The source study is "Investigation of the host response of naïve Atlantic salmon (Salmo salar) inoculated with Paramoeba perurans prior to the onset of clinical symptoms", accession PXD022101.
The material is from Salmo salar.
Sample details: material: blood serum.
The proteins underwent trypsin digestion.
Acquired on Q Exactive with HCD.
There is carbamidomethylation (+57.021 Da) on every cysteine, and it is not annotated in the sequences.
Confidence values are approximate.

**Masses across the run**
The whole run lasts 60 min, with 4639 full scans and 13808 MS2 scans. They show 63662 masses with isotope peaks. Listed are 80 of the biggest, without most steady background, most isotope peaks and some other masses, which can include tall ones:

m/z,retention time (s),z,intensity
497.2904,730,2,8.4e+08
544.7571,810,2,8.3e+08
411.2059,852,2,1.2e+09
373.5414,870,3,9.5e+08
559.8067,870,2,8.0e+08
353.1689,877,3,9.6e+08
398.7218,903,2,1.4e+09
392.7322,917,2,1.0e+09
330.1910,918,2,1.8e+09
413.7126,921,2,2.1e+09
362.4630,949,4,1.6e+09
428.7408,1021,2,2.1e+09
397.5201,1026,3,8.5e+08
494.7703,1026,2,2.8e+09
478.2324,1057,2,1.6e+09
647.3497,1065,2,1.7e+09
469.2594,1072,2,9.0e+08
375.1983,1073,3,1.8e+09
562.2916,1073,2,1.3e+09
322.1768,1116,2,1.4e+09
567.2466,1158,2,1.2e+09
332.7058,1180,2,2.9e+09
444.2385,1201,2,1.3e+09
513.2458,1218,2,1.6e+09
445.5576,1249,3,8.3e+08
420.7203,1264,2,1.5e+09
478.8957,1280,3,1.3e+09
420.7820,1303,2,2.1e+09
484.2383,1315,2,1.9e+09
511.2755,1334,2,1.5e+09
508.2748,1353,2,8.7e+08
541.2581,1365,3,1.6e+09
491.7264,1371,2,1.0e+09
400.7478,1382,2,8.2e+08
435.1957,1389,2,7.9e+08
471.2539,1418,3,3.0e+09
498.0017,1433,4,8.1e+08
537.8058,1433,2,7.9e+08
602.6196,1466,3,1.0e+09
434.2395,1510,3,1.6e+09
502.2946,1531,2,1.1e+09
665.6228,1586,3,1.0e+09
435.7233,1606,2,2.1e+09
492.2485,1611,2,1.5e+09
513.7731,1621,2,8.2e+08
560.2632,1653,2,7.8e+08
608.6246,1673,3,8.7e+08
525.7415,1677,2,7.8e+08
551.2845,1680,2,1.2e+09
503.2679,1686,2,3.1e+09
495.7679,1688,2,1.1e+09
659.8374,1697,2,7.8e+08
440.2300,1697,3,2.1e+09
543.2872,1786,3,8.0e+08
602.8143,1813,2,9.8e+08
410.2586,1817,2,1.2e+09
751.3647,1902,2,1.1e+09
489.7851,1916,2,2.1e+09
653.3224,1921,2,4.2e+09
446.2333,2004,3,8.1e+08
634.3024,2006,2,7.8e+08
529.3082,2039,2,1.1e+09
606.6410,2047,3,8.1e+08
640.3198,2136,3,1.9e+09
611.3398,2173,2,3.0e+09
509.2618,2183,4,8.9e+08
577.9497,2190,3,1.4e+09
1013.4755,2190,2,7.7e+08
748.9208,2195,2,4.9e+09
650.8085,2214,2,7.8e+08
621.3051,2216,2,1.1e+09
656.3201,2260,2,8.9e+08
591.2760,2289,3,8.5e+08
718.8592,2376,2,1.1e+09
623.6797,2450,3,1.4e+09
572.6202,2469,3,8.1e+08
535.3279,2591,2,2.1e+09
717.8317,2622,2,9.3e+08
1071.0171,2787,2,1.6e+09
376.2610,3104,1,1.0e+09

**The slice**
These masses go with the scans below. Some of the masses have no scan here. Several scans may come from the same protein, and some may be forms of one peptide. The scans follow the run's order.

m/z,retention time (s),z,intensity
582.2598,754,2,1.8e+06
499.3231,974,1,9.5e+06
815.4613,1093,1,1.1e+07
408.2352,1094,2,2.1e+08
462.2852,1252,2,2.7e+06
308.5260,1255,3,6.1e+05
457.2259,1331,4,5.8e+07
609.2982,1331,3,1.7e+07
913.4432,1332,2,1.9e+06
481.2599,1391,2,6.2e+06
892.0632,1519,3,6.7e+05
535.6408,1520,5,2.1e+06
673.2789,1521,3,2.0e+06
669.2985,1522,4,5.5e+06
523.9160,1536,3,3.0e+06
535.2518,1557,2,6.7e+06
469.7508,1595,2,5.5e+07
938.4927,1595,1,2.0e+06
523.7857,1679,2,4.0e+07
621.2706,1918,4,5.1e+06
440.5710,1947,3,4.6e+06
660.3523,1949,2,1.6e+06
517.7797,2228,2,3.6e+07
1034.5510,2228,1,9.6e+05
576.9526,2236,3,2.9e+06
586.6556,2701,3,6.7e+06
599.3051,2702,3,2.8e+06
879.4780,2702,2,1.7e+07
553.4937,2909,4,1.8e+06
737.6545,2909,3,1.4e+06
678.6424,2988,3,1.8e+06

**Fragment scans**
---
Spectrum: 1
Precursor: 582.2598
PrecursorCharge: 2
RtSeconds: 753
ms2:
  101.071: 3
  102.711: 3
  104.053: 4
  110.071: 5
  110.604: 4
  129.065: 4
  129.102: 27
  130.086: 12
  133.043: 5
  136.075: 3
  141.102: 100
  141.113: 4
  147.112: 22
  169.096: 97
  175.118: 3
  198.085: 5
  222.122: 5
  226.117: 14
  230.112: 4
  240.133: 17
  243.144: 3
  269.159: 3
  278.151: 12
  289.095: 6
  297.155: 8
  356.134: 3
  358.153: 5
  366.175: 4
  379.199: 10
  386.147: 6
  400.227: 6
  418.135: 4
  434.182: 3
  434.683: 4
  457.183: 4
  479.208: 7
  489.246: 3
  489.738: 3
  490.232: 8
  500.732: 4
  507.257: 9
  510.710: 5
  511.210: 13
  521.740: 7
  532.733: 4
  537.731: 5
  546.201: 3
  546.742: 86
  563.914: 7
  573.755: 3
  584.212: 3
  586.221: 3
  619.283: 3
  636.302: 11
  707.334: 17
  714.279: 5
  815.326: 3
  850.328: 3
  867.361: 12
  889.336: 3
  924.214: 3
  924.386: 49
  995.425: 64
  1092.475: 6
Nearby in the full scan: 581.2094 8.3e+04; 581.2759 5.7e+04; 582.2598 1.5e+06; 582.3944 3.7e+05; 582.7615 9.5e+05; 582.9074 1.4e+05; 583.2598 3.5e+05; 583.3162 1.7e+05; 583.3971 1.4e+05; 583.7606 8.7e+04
Suggested sequence: APAGCAEQTMK
Probability correct: 0.99
Source protein: Complement C4 (LOC106573398, A0ABM3EVL7)
Fragment assignments:
| m/z | ion |
|---|---|
| 147.112 | y1 +K |
| 278.151 | y2 +M |
| 379.199 | y3 +T |
| 507.257 | y4 +Q |
| 636.302 | y5 +E |
| 707.334 | y6 +A |
| 867.361 | y7 +C |
| 434.182 | y7(2+) |
| 924.386 | y8 +G |
| 995.425 | y9 +A |
| 1092.475 | y10 +P |
| 546.742 | y10(2+) |
| 169.096 | b2 +AP |
| 240.133 | b3 +A |
| 297.155 | b4 +G |
| 457.183 | b5 +C |
| 129.102 | y1-H2O |
| 130.086 | y1-NH3 |
| 489.246 | y4-H2O |
| 490.232 | y4-NH3 |
| 537.731 | y10-H2O(2+) |
| 222.122 | b3-H2O |
| 141.102 | a2 |
| 269.159 | a4 |
| 129.065 | int. AG |
| 226.117 | int. PAG |
| 230.112 | int. QT |
| 289.095 | int. AGC |
| 386.147 | int. PAGC |
| 418.135 | int. GCAE |
| 101.071 | imm(Q) |
| 104.053 | imm(M) |
| 133.043 | imm(C(cam)) |
| 434.683 | y7(2+) iso1 |

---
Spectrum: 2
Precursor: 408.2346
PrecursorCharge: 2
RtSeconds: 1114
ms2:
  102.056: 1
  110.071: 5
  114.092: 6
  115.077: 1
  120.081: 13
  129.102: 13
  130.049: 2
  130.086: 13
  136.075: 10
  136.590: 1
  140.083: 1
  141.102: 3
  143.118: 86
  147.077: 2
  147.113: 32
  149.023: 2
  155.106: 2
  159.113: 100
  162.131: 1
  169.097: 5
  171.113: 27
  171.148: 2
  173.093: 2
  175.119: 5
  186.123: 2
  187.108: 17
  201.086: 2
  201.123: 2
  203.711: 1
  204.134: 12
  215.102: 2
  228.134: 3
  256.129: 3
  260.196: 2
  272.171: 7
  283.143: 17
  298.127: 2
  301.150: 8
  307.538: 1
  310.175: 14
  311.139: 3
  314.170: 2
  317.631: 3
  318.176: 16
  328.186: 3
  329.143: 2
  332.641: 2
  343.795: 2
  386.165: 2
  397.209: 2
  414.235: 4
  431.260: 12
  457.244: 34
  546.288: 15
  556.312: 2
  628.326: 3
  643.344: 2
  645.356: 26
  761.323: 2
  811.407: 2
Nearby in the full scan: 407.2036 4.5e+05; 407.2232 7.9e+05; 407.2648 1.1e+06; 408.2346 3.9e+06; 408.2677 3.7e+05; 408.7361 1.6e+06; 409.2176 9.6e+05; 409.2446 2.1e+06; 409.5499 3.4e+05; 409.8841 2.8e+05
Suggested sequence: AVVDINGK
Probability correct: 0.99
Source protein: Complement C4 (LOC106573398, A0ABM3EVL7)
Fragment assignments:
| m/z | ion |
|---|---|
| 147.113 | y1 +K |
| 204.134 | y2 +G |
| 318.176 | y3 +N |
| 431.260 | y4 +I |
| 546.288 | y5 +D |
| 645.356 | y6 +V |
| 171.113 | b2 +AV |
| 129.102 | y1-H2O |
| 130.086 | y1-NH3 |
| 186.123 | y2-H2O |
| 187.108 | y2-NH3 |
| 301.150 | y3-NH3 |
| 414.235 | y4-NH3 |
| 628.326 | y6-NH3 |
| 143.118 | a2 |
| 215.102 | int. VD |
| 228.134 | int. IN |
| 314.170 | int. VVD |
| 328.186 | int. VDI |

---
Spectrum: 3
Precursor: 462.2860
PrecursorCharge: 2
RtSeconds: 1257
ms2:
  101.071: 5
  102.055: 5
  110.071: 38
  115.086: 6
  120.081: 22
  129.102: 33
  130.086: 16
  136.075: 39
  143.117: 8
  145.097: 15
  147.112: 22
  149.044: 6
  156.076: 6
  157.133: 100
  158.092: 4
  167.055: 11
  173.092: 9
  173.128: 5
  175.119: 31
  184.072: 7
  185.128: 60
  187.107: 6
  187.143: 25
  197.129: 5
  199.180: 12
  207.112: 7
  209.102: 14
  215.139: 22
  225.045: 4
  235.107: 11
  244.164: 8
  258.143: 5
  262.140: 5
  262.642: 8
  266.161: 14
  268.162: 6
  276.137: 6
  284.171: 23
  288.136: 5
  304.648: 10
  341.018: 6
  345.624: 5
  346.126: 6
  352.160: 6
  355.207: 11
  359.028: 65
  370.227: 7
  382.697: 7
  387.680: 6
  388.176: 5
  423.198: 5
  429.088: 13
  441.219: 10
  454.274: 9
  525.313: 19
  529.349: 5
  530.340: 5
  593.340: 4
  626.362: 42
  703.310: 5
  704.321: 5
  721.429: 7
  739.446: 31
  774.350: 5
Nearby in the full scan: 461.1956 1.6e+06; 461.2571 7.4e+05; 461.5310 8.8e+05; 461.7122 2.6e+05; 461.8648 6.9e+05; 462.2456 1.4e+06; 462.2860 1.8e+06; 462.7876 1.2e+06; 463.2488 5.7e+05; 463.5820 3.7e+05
Suggested sequence: ALLTAVAHK
Probability correct: 0.99
Source protein: Complement C4 (LOC106573398, A0ABM3EVL7)
Fragment assignments:
| m/z | ion |
|---|---|
| 147.112 | y1 +K |
| 284.171 | y2 +H |
| 355.207 | y3 +A |
| 454.274 | y4 +V |
| 525.313 | y5 +A |
| 626.362 | y6 +T |
| 739.446 | y7 +L |
| 370.227 | y7(2+) |
| 185.128 | b2 +AL |
| 129.102 | y1-H2O |
| 130.086 | y1-NH3 |
| 266.161 | y2-H2O |
| 721.429 | y7-H2O |
| 157.133 | a2 |
| 145.097 | int. TA-CO |
| 173.092 | int. TA |
| 187.143 | int. LT-CO |
| 197.129 | int. LT-H2O |
| 209.102 | int. AH |
| 215.139 | int. LT |
| 110.071 | imm(H) |

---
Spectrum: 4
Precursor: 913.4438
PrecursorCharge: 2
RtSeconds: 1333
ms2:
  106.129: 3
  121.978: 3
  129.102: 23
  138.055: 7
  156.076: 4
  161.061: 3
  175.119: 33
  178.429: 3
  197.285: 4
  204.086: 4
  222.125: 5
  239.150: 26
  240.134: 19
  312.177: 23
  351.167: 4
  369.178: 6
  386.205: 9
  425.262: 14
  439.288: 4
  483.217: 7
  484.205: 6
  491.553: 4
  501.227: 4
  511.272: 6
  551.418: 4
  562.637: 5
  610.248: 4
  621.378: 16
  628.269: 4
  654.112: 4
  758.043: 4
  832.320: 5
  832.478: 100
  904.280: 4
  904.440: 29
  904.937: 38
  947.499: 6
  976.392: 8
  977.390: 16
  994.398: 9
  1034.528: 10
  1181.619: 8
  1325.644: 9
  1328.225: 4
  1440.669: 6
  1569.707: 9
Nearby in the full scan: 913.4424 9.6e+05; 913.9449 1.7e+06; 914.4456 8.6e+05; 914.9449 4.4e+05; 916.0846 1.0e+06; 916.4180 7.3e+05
Suggested sequence: QKEDGSFSDPNPVIHR
Probability correct: 0.99
Source protein: Complement C4 (LOC106573398, A0ABM3EVL7)
Fragment assignments:
| m/z | ion |
|---|---|
| 175.119 | y1 +R |
| 312.177 | y2 +H |
| 425.262 | y3 +I |
| 621.378 | y5 +PV |
| 832.478 | y7 +PN |
| 947.499 | y8 +D |
| 1034.528 | y9 +S |
| 1181.619 | y10 +F |
| 1325.644 | y12 +GS |
| 1440.669 | y13 +D |
| 1569.707 | y14 +E |
| 386.205 | b3 +QKE |
| 501.227 | b4 +D |
| 994.398 | b9 |
| 239.150 | b2-H2O |
| 240.134 | b2-NH3 |
| 369.178 | b3-NH3 |
| 483.217 | b4-H2O |
| 484.205 | b4-NH3 |
| 628.269 | b6-NH3 |
| 976.392 | b9-H2O |
| 977.390 | b9-NH3 |
| 904.440 | precursor-H2O(2+) |
| 904.937 | precursor-NH3(2+) |

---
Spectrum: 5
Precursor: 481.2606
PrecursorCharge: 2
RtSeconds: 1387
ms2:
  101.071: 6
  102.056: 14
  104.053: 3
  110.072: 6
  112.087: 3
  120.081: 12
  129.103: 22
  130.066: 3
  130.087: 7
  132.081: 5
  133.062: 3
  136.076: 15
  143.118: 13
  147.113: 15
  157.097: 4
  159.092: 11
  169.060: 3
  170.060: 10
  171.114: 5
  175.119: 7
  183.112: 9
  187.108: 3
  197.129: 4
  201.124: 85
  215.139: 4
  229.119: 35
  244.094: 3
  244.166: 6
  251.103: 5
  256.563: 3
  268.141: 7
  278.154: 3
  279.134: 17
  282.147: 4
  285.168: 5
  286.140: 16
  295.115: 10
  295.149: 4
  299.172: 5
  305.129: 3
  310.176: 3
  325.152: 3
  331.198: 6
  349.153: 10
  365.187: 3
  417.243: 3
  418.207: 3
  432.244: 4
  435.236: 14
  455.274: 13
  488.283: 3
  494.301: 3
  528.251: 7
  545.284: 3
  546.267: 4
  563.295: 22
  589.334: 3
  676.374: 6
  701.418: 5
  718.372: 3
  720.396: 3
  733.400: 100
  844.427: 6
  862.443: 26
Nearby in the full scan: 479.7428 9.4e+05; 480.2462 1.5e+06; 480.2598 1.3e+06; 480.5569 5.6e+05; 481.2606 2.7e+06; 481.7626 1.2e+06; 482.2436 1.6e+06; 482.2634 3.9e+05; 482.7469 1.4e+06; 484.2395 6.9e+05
Suggested sequence: VEGLQRPY
Probability correct: 0.99
Source protein: Complement C4 (LOC106573398, A0ABM3EVL7)
Fragment assignments:
| m/z | ion |
|---|---|
| 279.134 | y2 +PY |
| 435.236 | y3 +R |
| 563.295 | y4 +Q |
| 282.147 | y4(2+) |
| 676.374 | y5 +L |
| 733.400 | y6 +G |
| 862.443 | y7 +E |
| 229.119 | b2 +VE |
| 286.140 | b3 +G |
| 418.207 | y3-NH3 |
| 545.284 | y4-H2O |
| 546.267 | y4-NH3 |
| 844.427 | y7-H2O |
| 201.124 | a2 |
| 143.118 | int. GL-CO |
| 171.114 | int. GL |
| 285.168 | int. QR |
| 299.172 | int. GLQ |
| 455.274 | int. GLQR |
| 101.071 | imm(Q) |
| 102.056 | imm(E) |
| 112.087 | imm(R-NH3) |
| 136.076 | imm(Y) |

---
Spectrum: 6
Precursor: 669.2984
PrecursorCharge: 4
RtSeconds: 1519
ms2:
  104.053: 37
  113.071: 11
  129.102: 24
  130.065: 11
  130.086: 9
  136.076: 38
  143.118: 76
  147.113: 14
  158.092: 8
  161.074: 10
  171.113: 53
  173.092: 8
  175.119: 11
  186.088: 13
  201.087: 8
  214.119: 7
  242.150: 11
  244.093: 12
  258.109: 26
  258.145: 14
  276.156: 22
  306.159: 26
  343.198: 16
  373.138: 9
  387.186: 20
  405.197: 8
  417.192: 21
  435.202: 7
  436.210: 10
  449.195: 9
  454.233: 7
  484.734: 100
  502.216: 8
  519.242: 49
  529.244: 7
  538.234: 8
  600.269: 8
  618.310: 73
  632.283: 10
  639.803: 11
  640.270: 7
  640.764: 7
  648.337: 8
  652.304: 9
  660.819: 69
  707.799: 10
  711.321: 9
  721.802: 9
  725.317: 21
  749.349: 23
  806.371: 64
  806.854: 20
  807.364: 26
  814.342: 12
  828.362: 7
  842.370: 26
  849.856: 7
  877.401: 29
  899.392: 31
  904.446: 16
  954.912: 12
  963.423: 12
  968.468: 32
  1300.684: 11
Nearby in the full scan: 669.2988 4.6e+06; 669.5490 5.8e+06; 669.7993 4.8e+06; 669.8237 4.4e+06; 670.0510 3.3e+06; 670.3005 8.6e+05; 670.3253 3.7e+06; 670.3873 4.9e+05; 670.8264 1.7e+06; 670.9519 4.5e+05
Suggested sequence: GLATEGKDHCHGWYANAGMVNEEK
Probability correct: 0.99
Source protein: Complement C4 (LOC106573398, A0ABM3EVL7)
Fragment assignments:
| m/z | ion |
|---|---|
| 147.113 | y1 +K |
| 276.156 | y2 +E |
| 405.197 | y3 +E |
| 519.242 | y4 +N |
| 618.310 | y5 +V |
| 749.349 | y6 +M |
| 806.371 | y7 +G |
| 877.401 | y8 +A |
| 171.113 | b2 +GL |
| 242.150 | b3 +A |
| 343.198 | b4 +T |
| 632.283 | b12(2+) |
| 725.317 | b13(2+) +W |
| 806.854 | b14(2+) +Y |
| 538.234 | b14(3+) |
| 842.370 | b15(2+) +A |
| 899.392 | b16(2+) +N |
| 963.423 | b18(2+) +AG |
| 129.102 | y1-H2O |
| 130.086 | y1-NH3 |
| 258.145 | y2-H2O |
| 387.186 | y3-H2O |
| 502.216 | y4-NH3 |
| 454.233 | b5-H2O |
| 954.912 | b18-NH3(2+) |
| 143.118 | a2 |
| 158.092 | int. AN-CO |
| 173.092 | int. AT |
| 186.088 | int. AN |
| 214.119 | int. VN |
| 244.093 | int. NE |
| 373.138 | int. NEE |
| 104.053 | imm(M) |
| 136.076 | imm(Y) |

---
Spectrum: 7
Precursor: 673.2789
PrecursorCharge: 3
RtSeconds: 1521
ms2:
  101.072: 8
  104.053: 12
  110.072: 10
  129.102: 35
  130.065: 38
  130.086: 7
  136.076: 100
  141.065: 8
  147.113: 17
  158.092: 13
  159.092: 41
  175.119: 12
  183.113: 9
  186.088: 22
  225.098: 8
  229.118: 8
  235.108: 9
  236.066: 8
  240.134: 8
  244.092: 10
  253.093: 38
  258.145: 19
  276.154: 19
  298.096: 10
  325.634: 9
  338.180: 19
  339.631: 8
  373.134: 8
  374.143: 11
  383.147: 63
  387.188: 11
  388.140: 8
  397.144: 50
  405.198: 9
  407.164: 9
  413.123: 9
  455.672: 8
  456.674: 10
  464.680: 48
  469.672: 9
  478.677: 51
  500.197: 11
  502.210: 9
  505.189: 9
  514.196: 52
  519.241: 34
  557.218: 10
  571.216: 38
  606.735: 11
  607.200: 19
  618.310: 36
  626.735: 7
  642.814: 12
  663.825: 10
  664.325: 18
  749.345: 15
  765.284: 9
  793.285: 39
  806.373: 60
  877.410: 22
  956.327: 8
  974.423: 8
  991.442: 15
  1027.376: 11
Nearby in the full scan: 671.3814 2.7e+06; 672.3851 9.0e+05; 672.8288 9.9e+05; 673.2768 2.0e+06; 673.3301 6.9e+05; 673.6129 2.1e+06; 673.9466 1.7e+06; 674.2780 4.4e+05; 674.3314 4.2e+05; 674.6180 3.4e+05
Compared with scan 6, this peptide measures about 656.35 Da lighter. The peaks in common include that scan's y1, y2, y3, y4, y5, y6, y7 and y8. Shifted by that mass, divided by the ion's charge: scan 6's b13(2+) to 397.144 (b6(2+) here), b14(2+) to 478.677 (b7(2+) here), b15(2+) to 514.196 (b8(2+) here), b16(2+) to 571.216 (b9(2+) here).
Suggested sequence: DHCHGWYANAGMVNEEK
Probability correct: 0.99
Source protein: Complement C4 (LOC106573398, A0ABM3EVL7)
Fragment assignments:
| m/z | ion |
|---|---|
| 147.113 | y1 +K |
| 276.154 | y2 +E |
| 405.198 | y3 +E |
| 519.241 | y4 +N |
| 618.310 | y5 +V |
| 749.345 | y6 +M |
| 806.373 | y7 +G |
| 877.410 | y8 +A |
| 991.442 | y9 +N |
| 253.093 | b2 +DH |
| 413.123 | b3 +C |
| 607.200 | b5 +HG |
| 793.285 | b6 +W |
| 397.144 | b6(2+) |
| 478.677 | b7(2+) +Y |
| 1027.376 | b8 +A |
| 514.196 | b8(2+) |
| 571.216 | b9(2+) +N |
| 606.735 | b10(2+) +A |
| 129.102 | y1-H2O |
| 130.086 | y1-NH3 |
| 258.145 | y2-H2O |
| 387.188 | y3-H2O |
| 502.210 | y4-NH3 |
| 974.423 | y9-NH3 |
| 388.140 | b6-H2O(2+) |
| 469.672 | b7-H2O(2+) |
| 505.189 | b8-H2O(2+) |
| 626.735 | b11-NH3(2+) |
| 225.098 | a2 |
| 765.284 | a6 |
| 158.092 | int. AN-CO |
| 186.088 | int. AN |
| 235.108 | int. YA |
| 244.092 | int. NE |
| 298.096 | int. HC |
| 373.134 | int. NEE |
| 104.053 | imm(M) |
| 110.072 | imm(H) |
| 136.076 | imm(Y) |
| 159.092 | imm(W) |

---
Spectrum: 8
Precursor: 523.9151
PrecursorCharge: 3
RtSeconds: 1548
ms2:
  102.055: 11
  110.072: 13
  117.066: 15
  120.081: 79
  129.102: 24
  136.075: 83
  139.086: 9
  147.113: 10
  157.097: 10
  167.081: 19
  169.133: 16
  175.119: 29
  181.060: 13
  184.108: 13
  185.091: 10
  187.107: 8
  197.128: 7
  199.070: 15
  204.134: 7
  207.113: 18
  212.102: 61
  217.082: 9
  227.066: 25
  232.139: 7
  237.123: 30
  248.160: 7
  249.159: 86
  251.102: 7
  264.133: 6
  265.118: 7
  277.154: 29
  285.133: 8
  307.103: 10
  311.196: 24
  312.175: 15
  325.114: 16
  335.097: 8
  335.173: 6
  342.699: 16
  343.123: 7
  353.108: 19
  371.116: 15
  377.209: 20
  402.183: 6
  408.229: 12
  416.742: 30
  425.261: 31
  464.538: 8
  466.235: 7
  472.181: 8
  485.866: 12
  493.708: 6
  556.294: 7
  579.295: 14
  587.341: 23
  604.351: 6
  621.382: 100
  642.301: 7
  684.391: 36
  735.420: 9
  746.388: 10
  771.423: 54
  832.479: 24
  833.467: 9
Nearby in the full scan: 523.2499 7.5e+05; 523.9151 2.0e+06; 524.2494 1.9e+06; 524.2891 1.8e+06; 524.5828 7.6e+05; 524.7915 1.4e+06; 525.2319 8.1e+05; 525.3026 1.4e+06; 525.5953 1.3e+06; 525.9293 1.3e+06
Relative to scan 4, this peptide measures about 256.15 Da lighter. Recurring here: scan 4's y1, y2, y3, y5 and y7.
Suggested sequence: EDGSFSDPNPVIHR
Probability correct: 0.90
Source protein: Complement C4 (LOC106573398, A0ABM3EVL7)
Fragment assignments:
| m/z | ion |
|---|---|
| 175.119 | y1 +R |
| 312.175 | y2 +H |
| 425.261 | y3 +I |
| 621.382 | y5 +PV |
| 311.196 | y5(2+) |
| 735.420 | y6 +N |
| 832.479 | y7 +P |
| 416.742 | y7(2+) |
| 604.351 | y5-NH3 |
| 227.066 | b2-H2O |
| 371.116 | b4-H2O |
| 102.055 | a1 |
| 217.082 | a2 |
| 110.072 | imm(H) |
| 120.081 | imm(F) |

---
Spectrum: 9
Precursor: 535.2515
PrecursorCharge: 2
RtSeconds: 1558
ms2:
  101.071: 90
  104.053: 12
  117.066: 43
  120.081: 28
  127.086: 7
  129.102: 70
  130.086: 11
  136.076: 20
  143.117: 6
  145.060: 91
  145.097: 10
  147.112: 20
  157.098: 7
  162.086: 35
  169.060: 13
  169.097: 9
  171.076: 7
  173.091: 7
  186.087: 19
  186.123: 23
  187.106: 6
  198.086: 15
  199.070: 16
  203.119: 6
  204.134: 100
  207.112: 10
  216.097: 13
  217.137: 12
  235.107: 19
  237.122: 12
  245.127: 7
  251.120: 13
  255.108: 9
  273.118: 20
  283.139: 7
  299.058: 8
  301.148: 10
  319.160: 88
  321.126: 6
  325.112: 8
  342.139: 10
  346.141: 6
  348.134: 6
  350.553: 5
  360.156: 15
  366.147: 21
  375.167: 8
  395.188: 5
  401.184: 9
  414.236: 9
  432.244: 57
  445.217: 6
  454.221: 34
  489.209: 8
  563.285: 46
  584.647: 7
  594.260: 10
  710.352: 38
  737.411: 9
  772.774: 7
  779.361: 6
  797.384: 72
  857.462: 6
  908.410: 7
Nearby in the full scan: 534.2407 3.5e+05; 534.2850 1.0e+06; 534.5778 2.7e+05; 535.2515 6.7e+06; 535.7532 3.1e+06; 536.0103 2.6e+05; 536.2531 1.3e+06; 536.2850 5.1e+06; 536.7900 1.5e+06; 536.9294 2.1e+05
Suggested sequence: SGQSFMIDGK
Probability correct: 0.99
Source protein: Complement C4 (LOC106573398, A0ABM3EVL7)
Fragment assignments:
| m/z | ion |
|---|---|
| 147.112 | y1 +K |
| 204.134 | y2 +G |
| 319.160 | y3 +D |
| 432.244 | y4 +I |
| 563.285 | y5 +M |
| 710.352 | y6 +F |
| 797.384 | y7 +S |
| 145.060 | b2 +SG |
| 273.118 | b3 +Q |
| 129.102 | y1-H2O |
| 130.086 | y1-NH3 |
| 186.123 | y2-H2O |
| 187.106 | y2-NH3 |
| 301.148 | y3-H2O |
| 414.236 | y4-H2O |
| 908.410 | y8-NH3 |
| 454.221 | y8-H2O(2+) |
| 255.108 | b3-H2O |
| 342.139 | b4-H2O |
| 489.209 | b5-H2O |
| 117.066 | a2 |
| 245.127 | a3 |
| 186.087 | int. GQ |
| 198.086 | int. QS-H2O |
| 207.112 | int. SF-CO |
| 216.097 | int. QS |
| 235.107 | int. SF |
| 348.134 | int. SFM-H2O |
| 360.156 | int. MID |
| 366.147 | int. SFM |
| 101.071 | imm(Q) |
| 104.053 | imm(M) |
| 120.081 | imm(F) |

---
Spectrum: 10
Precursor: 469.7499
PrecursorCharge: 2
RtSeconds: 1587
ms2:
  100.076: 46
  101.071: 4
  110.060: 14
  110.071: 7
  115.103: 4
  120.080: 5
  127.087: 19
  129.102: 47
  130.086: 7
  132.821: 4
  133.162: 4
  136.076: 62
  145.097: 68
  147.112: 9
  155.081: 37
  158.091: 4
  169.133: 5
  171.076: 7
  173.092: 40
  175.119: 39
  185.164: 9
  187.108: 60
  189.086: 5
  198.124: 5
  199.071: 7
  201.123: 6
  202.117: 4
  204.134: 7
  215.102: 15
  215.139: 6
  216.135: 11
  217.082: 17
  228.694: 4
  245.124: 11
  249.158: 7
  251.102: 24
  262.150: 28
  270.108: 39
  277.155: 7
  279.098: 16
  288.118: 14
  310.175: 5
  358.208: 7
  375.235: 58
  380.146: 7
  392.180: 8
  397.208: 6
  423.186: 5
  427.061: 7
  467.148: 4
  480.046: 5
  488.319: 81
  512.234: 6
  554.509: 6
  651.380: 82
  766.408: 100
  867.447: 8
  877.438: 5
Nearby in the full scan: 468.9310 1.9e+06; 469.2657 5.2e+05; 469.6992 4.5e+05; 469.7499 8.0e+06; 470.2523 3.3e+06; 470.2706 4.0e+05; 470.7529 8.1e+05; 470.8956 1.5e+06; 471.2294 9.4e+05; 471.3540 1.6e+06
Suggested sequence: ATDYLLSR
Probability correct: 0.99
Source protein: Complement C4 (LOC106573398, A0ABM3EVL7)
Fragment assignments:
| m/z | ion |
|---|---|
| 175.119 | y1 +R |
| 262.150 | y2 +S |
| 375.235 | y3 +L |
| 488.319 | y4 +L |
| 651.380 | y5 +Y |
| 766.408 | y6 +D |
| 867.447 | y7 +T |
| 173.092 | b2 +AT |
| 288.118 | b3 +D |
| 158.091 | y1-NH3 |
| 245.124 | y2-NH3 |
| 358.208 | y3-NH3 |
| 155.081 | b2-H2O |
| 270.108 | b3-H2O |
| 145.097 | a2 |
| 189.086 | int. TD-CO |
| 199.071 | int. TD-H2O |
| 201.123 | int. LS |
| 217.082 | int. TD |
| 249.158 | int. YL-CO |
| 251.102 | int. DY-CO |
| 277.155 | int. YL |
| 279.098 | int. DY |
| 380.146 | int. TDY |
| 392.180 | int. DYL |
| 136.076 | imm(Y) |

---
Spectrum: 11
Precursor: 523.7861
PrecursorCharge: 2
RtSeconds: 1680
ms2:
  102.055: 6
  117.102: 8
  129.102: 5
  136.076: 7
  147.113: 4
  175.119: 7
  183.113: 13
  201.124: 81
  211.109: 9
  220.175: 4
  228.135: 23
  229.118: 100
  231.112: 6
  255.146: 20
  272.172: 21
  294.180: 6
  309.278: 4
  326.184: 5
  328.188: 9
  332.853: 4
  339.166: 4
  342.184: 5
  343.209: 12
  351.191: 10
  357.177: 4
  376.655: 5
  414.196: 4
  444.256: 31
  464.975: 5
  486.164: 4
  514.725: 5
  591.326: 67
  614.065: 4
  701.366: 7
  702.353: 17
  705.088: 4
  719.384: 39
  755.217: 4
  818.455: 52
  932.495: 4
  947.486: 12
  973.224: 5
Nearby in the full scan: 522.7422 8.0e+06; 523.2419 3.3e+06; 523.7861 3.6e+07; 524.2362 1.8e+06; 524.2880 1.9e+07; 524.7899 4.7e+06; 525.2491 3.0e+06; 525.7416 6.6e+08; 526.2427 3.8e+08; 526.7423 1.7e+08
Suggested sequence: VEVQFTAPR
Probability correct: 0.99
Source protein: Complement C4 (LOC106573398, A0ABM3EVL7)
Fragment assignments:
| m/z | ion |
|---|---|
| 175.119 | y1 +R |
| 272.172 | y2 +P |
| 343.209 | y3 +A |
| 444.256 | y4 +T |
| 591.326 | y5 +F |
| 719.384 | y6 +Q |
| 818.455 | y7 +V |
| 947.486 | y8 +E |
| 229.118 | b2 +VE |
| 328.188 | b3 +V |
| 255.146 | y2-NH3 |
| 326.184 | y3-NH3 |
| 702.353 | y6-NH3 |
| 351.191 | y6-H2O(2+) |
| 211.109 | b2-H2O |
| 201.124 | a2 |
| 228.135 | int. VQ |
| 339.166 | int. EVQ-H2O |
| 357.177 | int. EVQ |
| 102.055 | imm(E) |

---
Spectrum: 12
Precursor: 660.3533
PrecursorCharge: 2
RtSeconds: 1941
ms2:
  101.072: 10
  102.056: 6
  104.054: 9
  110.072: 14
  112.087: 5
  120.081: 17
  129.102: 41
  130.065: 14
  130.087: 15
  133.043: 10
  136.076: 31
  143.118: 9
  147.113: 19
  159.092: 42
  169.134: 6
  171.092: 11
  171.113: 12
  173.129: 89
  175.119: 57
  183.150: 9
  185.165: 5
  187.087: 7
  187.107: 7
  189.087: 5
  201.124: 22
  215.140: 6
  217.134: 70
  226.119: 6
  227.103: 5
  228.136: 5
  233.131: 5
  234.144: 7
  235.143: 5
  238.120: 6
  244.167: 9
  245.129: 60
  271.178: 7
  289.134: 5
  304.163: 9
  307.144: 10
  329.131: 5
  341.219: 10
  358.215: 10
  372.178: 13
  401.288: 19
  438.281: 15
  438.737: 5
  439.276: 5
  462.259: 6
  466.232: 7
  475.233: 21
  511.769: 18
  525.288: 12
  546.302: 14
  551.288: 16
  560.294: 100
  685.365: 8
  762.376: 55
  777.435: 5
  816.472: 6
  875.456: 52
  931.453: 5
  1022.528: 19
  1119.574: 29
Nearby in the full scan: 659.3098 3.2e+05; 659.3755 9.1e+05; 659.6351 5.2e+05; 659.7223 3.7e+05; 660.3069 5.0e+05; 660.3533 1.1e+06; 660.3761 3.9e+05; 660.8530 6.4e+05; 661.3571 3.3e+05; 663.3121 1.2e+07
Suggested sequence: SLPFLTDNKER
Probability correct: 0.99
Source protein: Complement C4 (LOC106573398, A0ABM3EVL7)
Fragment assignments:
| m/z | ion |
|---|---|
| 175.119 | y1 +R |
| 304.163 | y2 +E |
| 546.302 | y4 +NK |
| 762.376 | y6 +TD |
| 875.456 | y7 +L |
| 1022.528 | y8 +F |
| 511.769 | y8(2+) |
| 1119.574 | y9 +P |
| 560.294 | y9(2+) |
| 201.124 | b2 +SL |
| 551.288 | y9-H2O(2+) |
| 173.129 | a2 |
| 215.140 | int. LT |
| 217.134 | int. PF-CO |
| 245.129 | int. PF |
| 358.215 | int. LPF |
| 102.056 | imm(E) |
| 112.087 | imm(R-NH3) |
| 120.081 | imm(F) |

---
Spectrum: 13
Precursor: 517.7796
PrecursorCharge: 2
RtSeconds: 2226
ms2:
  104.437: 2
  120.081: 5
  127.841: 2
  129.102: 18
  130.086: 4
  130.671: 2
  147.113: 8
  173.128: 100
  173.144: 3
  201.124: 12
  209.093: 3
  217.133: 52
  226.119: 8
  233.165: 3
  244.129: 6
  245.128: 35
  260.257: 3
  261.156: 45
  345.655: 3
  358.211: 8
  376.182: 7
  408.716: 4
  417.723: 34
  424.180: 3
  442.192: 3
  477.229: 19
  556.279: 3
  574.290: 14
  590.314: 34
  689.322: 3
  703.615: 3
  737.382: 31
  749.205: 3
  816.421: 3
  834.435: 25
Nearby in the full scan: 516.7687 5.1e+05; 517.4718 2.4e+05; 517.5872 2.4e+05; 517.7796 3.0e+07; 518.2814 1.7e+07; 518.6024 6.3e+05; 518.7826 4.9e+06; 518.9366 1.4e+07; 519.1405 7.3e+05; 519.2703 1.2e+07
Relative to scan 12, the neutral mass is about 285.15 Da lighter. The peaks in common include that scan's b2. Moved by the same mass: scan 12's y4 to 261.156 (y2 here), y6 to 477.229 (y4 here), y7 to 590.314 (y5 here), y8 to 737.382 (y6 here), y9 to 834.435 (y7 here).
Suggested sequence: SLPFLTDNK
Probability correct: 0.99
Source protein: Complement C4 (LOC106573398, A0ABM3EVL7)
Fragment assignments:
| m/z | ion |
|---|---|
| 147.113 | y1 +K |
| 261.156 | y2 +N |
| 376.182 | y3 +D |
| 477.229 | y4 +T |
| 590.314 | y5 +L |
| 737.382 | y6 +F |
| 834.435 | y7 +P |
| 417.723 | y7(2+) |
| 201.124 | b2 +SL |
| 129.102 | y1-H2O |
| 130.086 | y1-NH3 |
| 244.129 | y2-NH3 |
| 816.421 | y7-H2O |
| 408.716 | y7-H2O(2+) |
| 173.128 | a2 |
| 217.133 | int. PF-CO |
| 245.128 | int. PF |
| 358.211 | int. LPF |
| 574.290 | int. PFLTD |
| 120.081 | imm(F) |

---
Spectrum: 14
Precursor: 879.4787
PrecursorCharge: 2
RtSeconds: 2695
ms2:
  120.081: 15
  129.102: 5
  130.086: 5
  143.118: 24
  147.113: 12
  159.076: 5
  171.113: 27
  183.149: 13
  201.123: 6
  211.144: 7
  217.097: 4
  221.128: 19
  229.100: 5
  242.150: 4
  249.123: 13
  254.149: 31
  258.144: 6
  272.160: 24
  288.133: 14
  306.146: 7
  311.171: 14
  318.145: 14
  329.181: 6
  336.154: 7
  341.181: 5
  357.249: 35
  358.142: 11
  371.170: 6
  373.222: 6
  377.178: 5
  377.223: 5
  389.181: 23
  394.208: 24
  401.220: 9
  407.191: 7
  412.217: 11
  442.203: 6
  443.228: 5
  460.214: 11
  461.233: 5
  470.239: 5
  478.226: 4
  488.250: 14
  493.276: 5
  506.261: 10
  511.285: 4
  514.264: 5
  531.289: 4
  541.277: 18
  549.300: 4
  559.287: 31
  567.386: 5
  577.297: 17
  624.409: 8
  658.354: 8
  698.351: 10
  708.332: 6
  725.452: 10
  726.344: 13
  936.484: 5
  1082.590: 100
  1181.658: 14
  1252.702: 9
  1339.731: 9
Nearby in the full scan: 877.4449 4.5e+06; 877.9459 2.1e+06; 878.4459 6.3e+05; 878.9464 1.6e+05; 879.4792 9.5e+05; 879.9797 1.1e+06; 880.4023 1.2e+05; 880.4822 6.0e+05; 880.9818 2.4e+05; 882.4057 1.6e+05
Suggested sequence: AVTFSAVPMETGPIPIK
Probability correct: 0.99
Source protein: Complement C4 (LOC106573398, A0ABM3EVL7)
Fragment assignments:
| m/z | ion |
|---|---|
| 147.113 | y1 +K |
| 357.249 | y3 +PI |
| 567.386 | y5 +PI |
| 624.409 | y6 +G |
| 725.452 | y7 +T |
| 493.276 | y9(2+) +ME |
| 1082.590 | y10 +P |
| 1181.658 | y11 +V |
| 1252.702 | y12 +A |
| 1339.731 | y13 +S |
| 171.113 | b2 +AV |
| 272.160 | b3 +T |
| 506.261 | b5 +FS |
| 577.297 | b6 +A |
| 129.102 | y1-H2O |
| 130.086 | y1-NH3 |
| 254.149 | b3-H2O |
| 401.220 | b4-H2O |
| 488.250 | b5-H2O |
| 559.287 | b6-H2O |
| 658.354 | b7-H2O |
| 143.118 | a2 |
| 549.300 | a6 |
| 159.076 | int. SA |
| 183.149 | int. PI-CO |
| 201.123 | int. VT |
| 211.144 | int. PI |
| 221.128 | int. TF-CO |
| 229.100 | int. PM |
| 249.123 | int. TF |
| 258.144 | int. SAV |
| 288.133 | int. FSA-H2O |
| 306.146 | int. FSA |
| 318.145 | int. TFS-H2O |
| 336.154 | int. TFS |
| 358.142 | int. PME |
| 407.191 | int. TFSA |
| 120.081 | imm(F) |

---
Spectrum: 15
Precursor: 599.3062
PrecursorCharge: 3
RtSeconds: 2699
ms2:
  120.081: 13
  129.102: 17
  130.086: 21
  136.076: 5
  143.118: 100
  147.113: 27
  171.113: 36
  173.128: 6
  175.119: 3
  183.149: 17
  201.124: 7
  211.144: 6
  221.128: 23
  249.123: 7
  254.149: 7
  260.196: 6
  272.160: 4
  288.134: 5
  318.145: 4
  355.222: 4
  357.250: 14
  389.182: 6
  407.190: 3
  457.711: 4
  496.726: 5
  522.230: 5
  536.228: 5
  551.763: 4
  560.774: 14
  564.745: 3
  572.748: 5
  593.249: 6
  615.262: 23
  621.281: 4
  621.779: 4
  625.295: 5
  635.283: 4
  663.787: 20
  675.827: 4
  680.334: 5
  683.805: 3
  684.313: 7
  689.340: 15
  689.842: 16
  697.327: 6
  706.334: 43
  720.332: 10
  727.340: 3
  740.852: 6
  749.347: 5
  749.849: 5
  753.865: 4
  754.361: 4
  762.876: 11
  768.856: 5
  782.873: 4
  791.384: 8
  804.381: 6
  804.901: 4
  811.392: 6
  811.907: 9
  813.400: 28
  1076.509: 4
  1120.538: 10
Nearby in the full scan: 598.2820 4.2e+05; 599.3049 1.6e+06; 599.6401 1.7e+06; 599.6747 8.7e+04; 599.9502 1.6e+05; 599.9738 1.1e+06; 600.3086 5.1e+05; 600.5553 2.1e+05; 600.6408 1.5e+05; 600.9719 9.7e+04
Suggested sequence: AVTFSAVPMETGPIPIK with a potassium ion in place of a proton (+37.956 Da); the site is not settled
Probability correct: 0.40
Next best: something unlisted (0.60)
Source protein: Complement C4 (LOC106573398, A0ABM3EVL7), if the peptide is right
Fragment assignments:
| m/z | ion |
|---|---|
| 147.113 | y1 +K |
| 260.196 | y2 +I |
| 357.250 | y3 +P |
| 1120.538 | y10 |
| 560.774 | y10(2+) |
| 689.340 | y13(2+) +SAV |
| 762.876 | y14(2+) +F |
| 813.400 | y15(2+) +T |
| 171.113 | b2 +AV |
| 272.160 | b3 +T |
| 129.102 | y1-H2O |
| 130.086 | y1-NH3 |
| 551.763 | y10-H2O(2+) |
| 680.334 | y13-H2O(2+) |
| 753.865 | y14-H2O(2+) |
| 754.361 | y14-NH3(2+) |
| 804.901 | y15-NH3(2+) |
| 254.149 | b3-H2O |
| 143.118 | a2 |
| 173.128 | int. VT-CO |
| 183.149 | int. PI-CO |
| 201.124 | int. VT |
| 211.144 | int. PI |
| 221.128 | int. TF-CO |
| 249.123 | int. TF |
| 407.190 | int. TFSA |
| 120.081 | imm(F) |
| 689.842 | y13(2+) iso1 |

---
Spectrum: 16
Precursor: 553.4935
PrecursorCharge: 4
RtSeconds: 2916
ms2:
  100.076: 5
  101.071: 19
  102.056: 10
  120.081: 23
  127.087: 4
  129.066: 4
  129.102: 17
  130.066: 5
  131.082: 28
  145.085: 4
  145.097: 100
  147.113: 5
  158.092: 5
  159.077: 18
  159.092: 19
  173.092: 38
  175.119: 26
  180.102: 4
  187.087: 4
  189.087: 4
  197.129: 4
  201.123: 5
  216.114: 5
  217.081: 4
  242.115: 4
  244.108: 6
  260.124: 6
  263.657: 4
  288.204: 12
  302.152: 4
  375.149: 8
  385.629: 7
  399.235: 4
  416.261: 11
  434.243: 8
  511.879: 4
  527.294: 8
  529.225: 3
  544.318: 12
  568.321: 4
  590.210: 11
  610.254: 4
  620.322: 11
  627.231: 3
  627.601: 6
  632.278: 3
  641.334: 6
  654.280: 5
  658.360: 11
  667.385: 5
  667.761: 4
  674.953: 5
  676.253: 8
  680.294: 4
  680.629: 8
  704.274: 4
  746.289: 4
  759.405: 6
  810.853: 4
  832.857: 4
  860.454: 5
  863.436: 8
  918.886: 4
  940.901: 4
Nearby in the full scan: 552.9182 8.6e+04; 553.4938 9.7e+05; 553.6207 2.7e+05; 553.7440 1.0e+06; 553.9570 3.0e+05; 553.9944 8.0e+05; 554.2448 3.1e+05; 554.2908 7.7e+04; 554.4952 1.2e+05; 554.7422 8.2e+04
Suggested sequence: TASATDIEDFFDTTNQQIR + a calcium ion in place of two protons (+37.947 Da) (site open)
Probability correct: 0.90
Source protein: Complement C4 (LOC106573398, A0ABM3EVL7)
Fragment assignments:
| m/z | ion |
|---|---|
| 175.119 | y1 +R |
| 288.204 | y2 +I |
| 416.261 | y3 +Q |
| 544.318 | y4 +Q |
| 658.360 | y5 +N |
| 759.405 | y6 +T |
| 860.454 | y7 +T |
| 654.280 | y10(2+) +FFD[Cation:Ca] |
| 832.857 | y13(2+) +IED |
| 940.901 | y15(2+) +TD |
| 173.092 | b2 +TA |
| 260.124 | b3 +S |
| 158.092 | y1-NH3 |
| 399.235 | y3-NH3 |
| 527.294 | y4-NH3 |
| 641.334 | y5-NH3 |
| 242.115 | b3-H2O |
| 529.225 | b6-H2O |
| 145.097 | a2 |
| 131.082 | int. AS-CO |
| 159.077 | int. AS |
| 189.087 | int. TD-CO |
| 217.081 | int. TD |
| 375.149 | int. SATD |
| 101.071 | imm(Q) |
| 102.056 | imm(E) |
| 120.081 | imm(F) |

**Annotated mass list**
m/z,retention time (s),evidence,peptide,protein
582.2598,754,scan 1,APAGCAEQTMK,Complement C4 (A0ABM3EVL7)
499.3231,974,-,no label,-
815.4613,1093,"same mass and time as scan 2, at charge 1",AVVDINGK,Complement C4 (A0ABM3EVL7)
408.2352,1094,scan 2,AVVDINGK,Complement C4 (A0ABM3EVL7)
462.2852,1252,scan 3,ALLTAVAHK,Complement C4 (A0ABM3EVL7)
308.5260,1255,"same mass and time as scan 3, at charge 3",ALLTAVAHK,Complement C4 (A0ABM3EVL7)
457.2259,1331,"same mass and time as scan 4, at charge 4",QKEDGSFSDPNPVIHR,Complement C4 (A0ABM3EVL7)
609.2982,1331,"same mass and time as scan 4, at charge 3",QKEDGSFSDPNPVIHR,Complement C4 (A0ABM3EVL7)
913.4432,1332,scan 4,QKEDGSFSDPNPVIHR,Complement C4 (A0ABM3EVL7)
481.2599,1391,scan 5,VEGLQRPY,Complement C4 (A0ABM3EVL7)
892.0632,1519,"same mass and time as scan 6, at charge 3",GLATEGKDHCHGWYANAGMVNEEK,Complement C4 (A0ABM3EVL7)
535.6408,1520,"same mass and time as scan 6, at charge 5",GLATEGKDHCHGWYANAGMVNEEK,Complement C4 (A0ABM3EVL7)
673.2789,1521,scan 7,DHCHGWYANAGMVNEEK,Complement C4 (A0ABM3EVL7)
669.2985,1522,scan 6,GLATEGKDHCHGWYANAGMVNEEK,Complement C4 (A0ABM3EVL7)
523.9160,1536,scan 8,EDGSFSDPNPVIHR,Complement C4 (A0ABM3EVL7)
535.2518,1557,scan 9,SGQSFMIDGK,Complement C4 (A0ABM3EVL7)
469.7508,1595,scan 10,ATDYLLSR,Complement C4 (A0ABM3EVL7)
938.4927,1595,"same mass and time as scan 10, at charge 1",ATDYLLSR,Complement C4 (A0ABM3EVL7)
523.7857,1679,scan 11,VEVQFTAPR,Complement C4 (A0ABM3EVL7)
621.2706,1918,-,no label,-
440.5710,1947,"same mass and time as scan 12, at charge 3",SLPFLTDNKER,Complement C4 (A0ABM3EVL7)
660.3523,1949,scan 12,SLPFLTDNKER,Complement C4 (A0ABM3EVL7)
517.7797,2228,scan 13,SLPFLTDNK,Complement C4 (A0ABM3EVL7)
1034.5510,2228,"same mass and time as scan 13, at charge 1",SLPFLTDNK,Complement C4 (A0ABM3EVL7)
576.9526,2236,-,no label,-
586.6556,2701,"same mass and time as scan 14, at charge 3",AVTFSAVPMETGPIPIK,Complement C4 (A0ABM3EVL7)
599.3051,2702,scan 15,AVTFSAVPMETGPIPIK + a potassium ion in place of a proton (+37.956 Da) (site open) (only a guess),"Complement C4 (A0ABM3EVL7), if the peptide is right"
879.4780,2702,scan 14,AVTFSAVPMETGPIPIK,Complement C4 (A0ABM3EVL7)
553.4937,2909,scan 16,"TASATDIEDFFDTTNQQIR plus a calcium ion in place of two protons (+37.947 Da), site not determined",Complement C4 (A0ABM3EVL7)
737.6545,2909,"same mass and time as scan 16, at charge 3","TASATDIEDFFDTTNQQIR plus a calcium ion in place of two protons (+37.947 Da), site not determined",Complement C4 (A0ABM3EVL7)
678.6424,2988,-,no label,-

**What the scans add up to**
- Scans 1, 2, 3, 4, 5, 6, 7, 8, 9, 10, 11, 12, 13, 14 and 16: 15 peptides of Complement C4 (LOC106573398, A0ABM3EVL7). These scans cover residues 742-760, 770-777, 883-899, 944-953, 995-1005, 1112-1127, 1153-1163, 1173-1188, 1216-1239, 1257-1265 and 1315-1323 of its 1724 residues. Scan 15 may belong here too.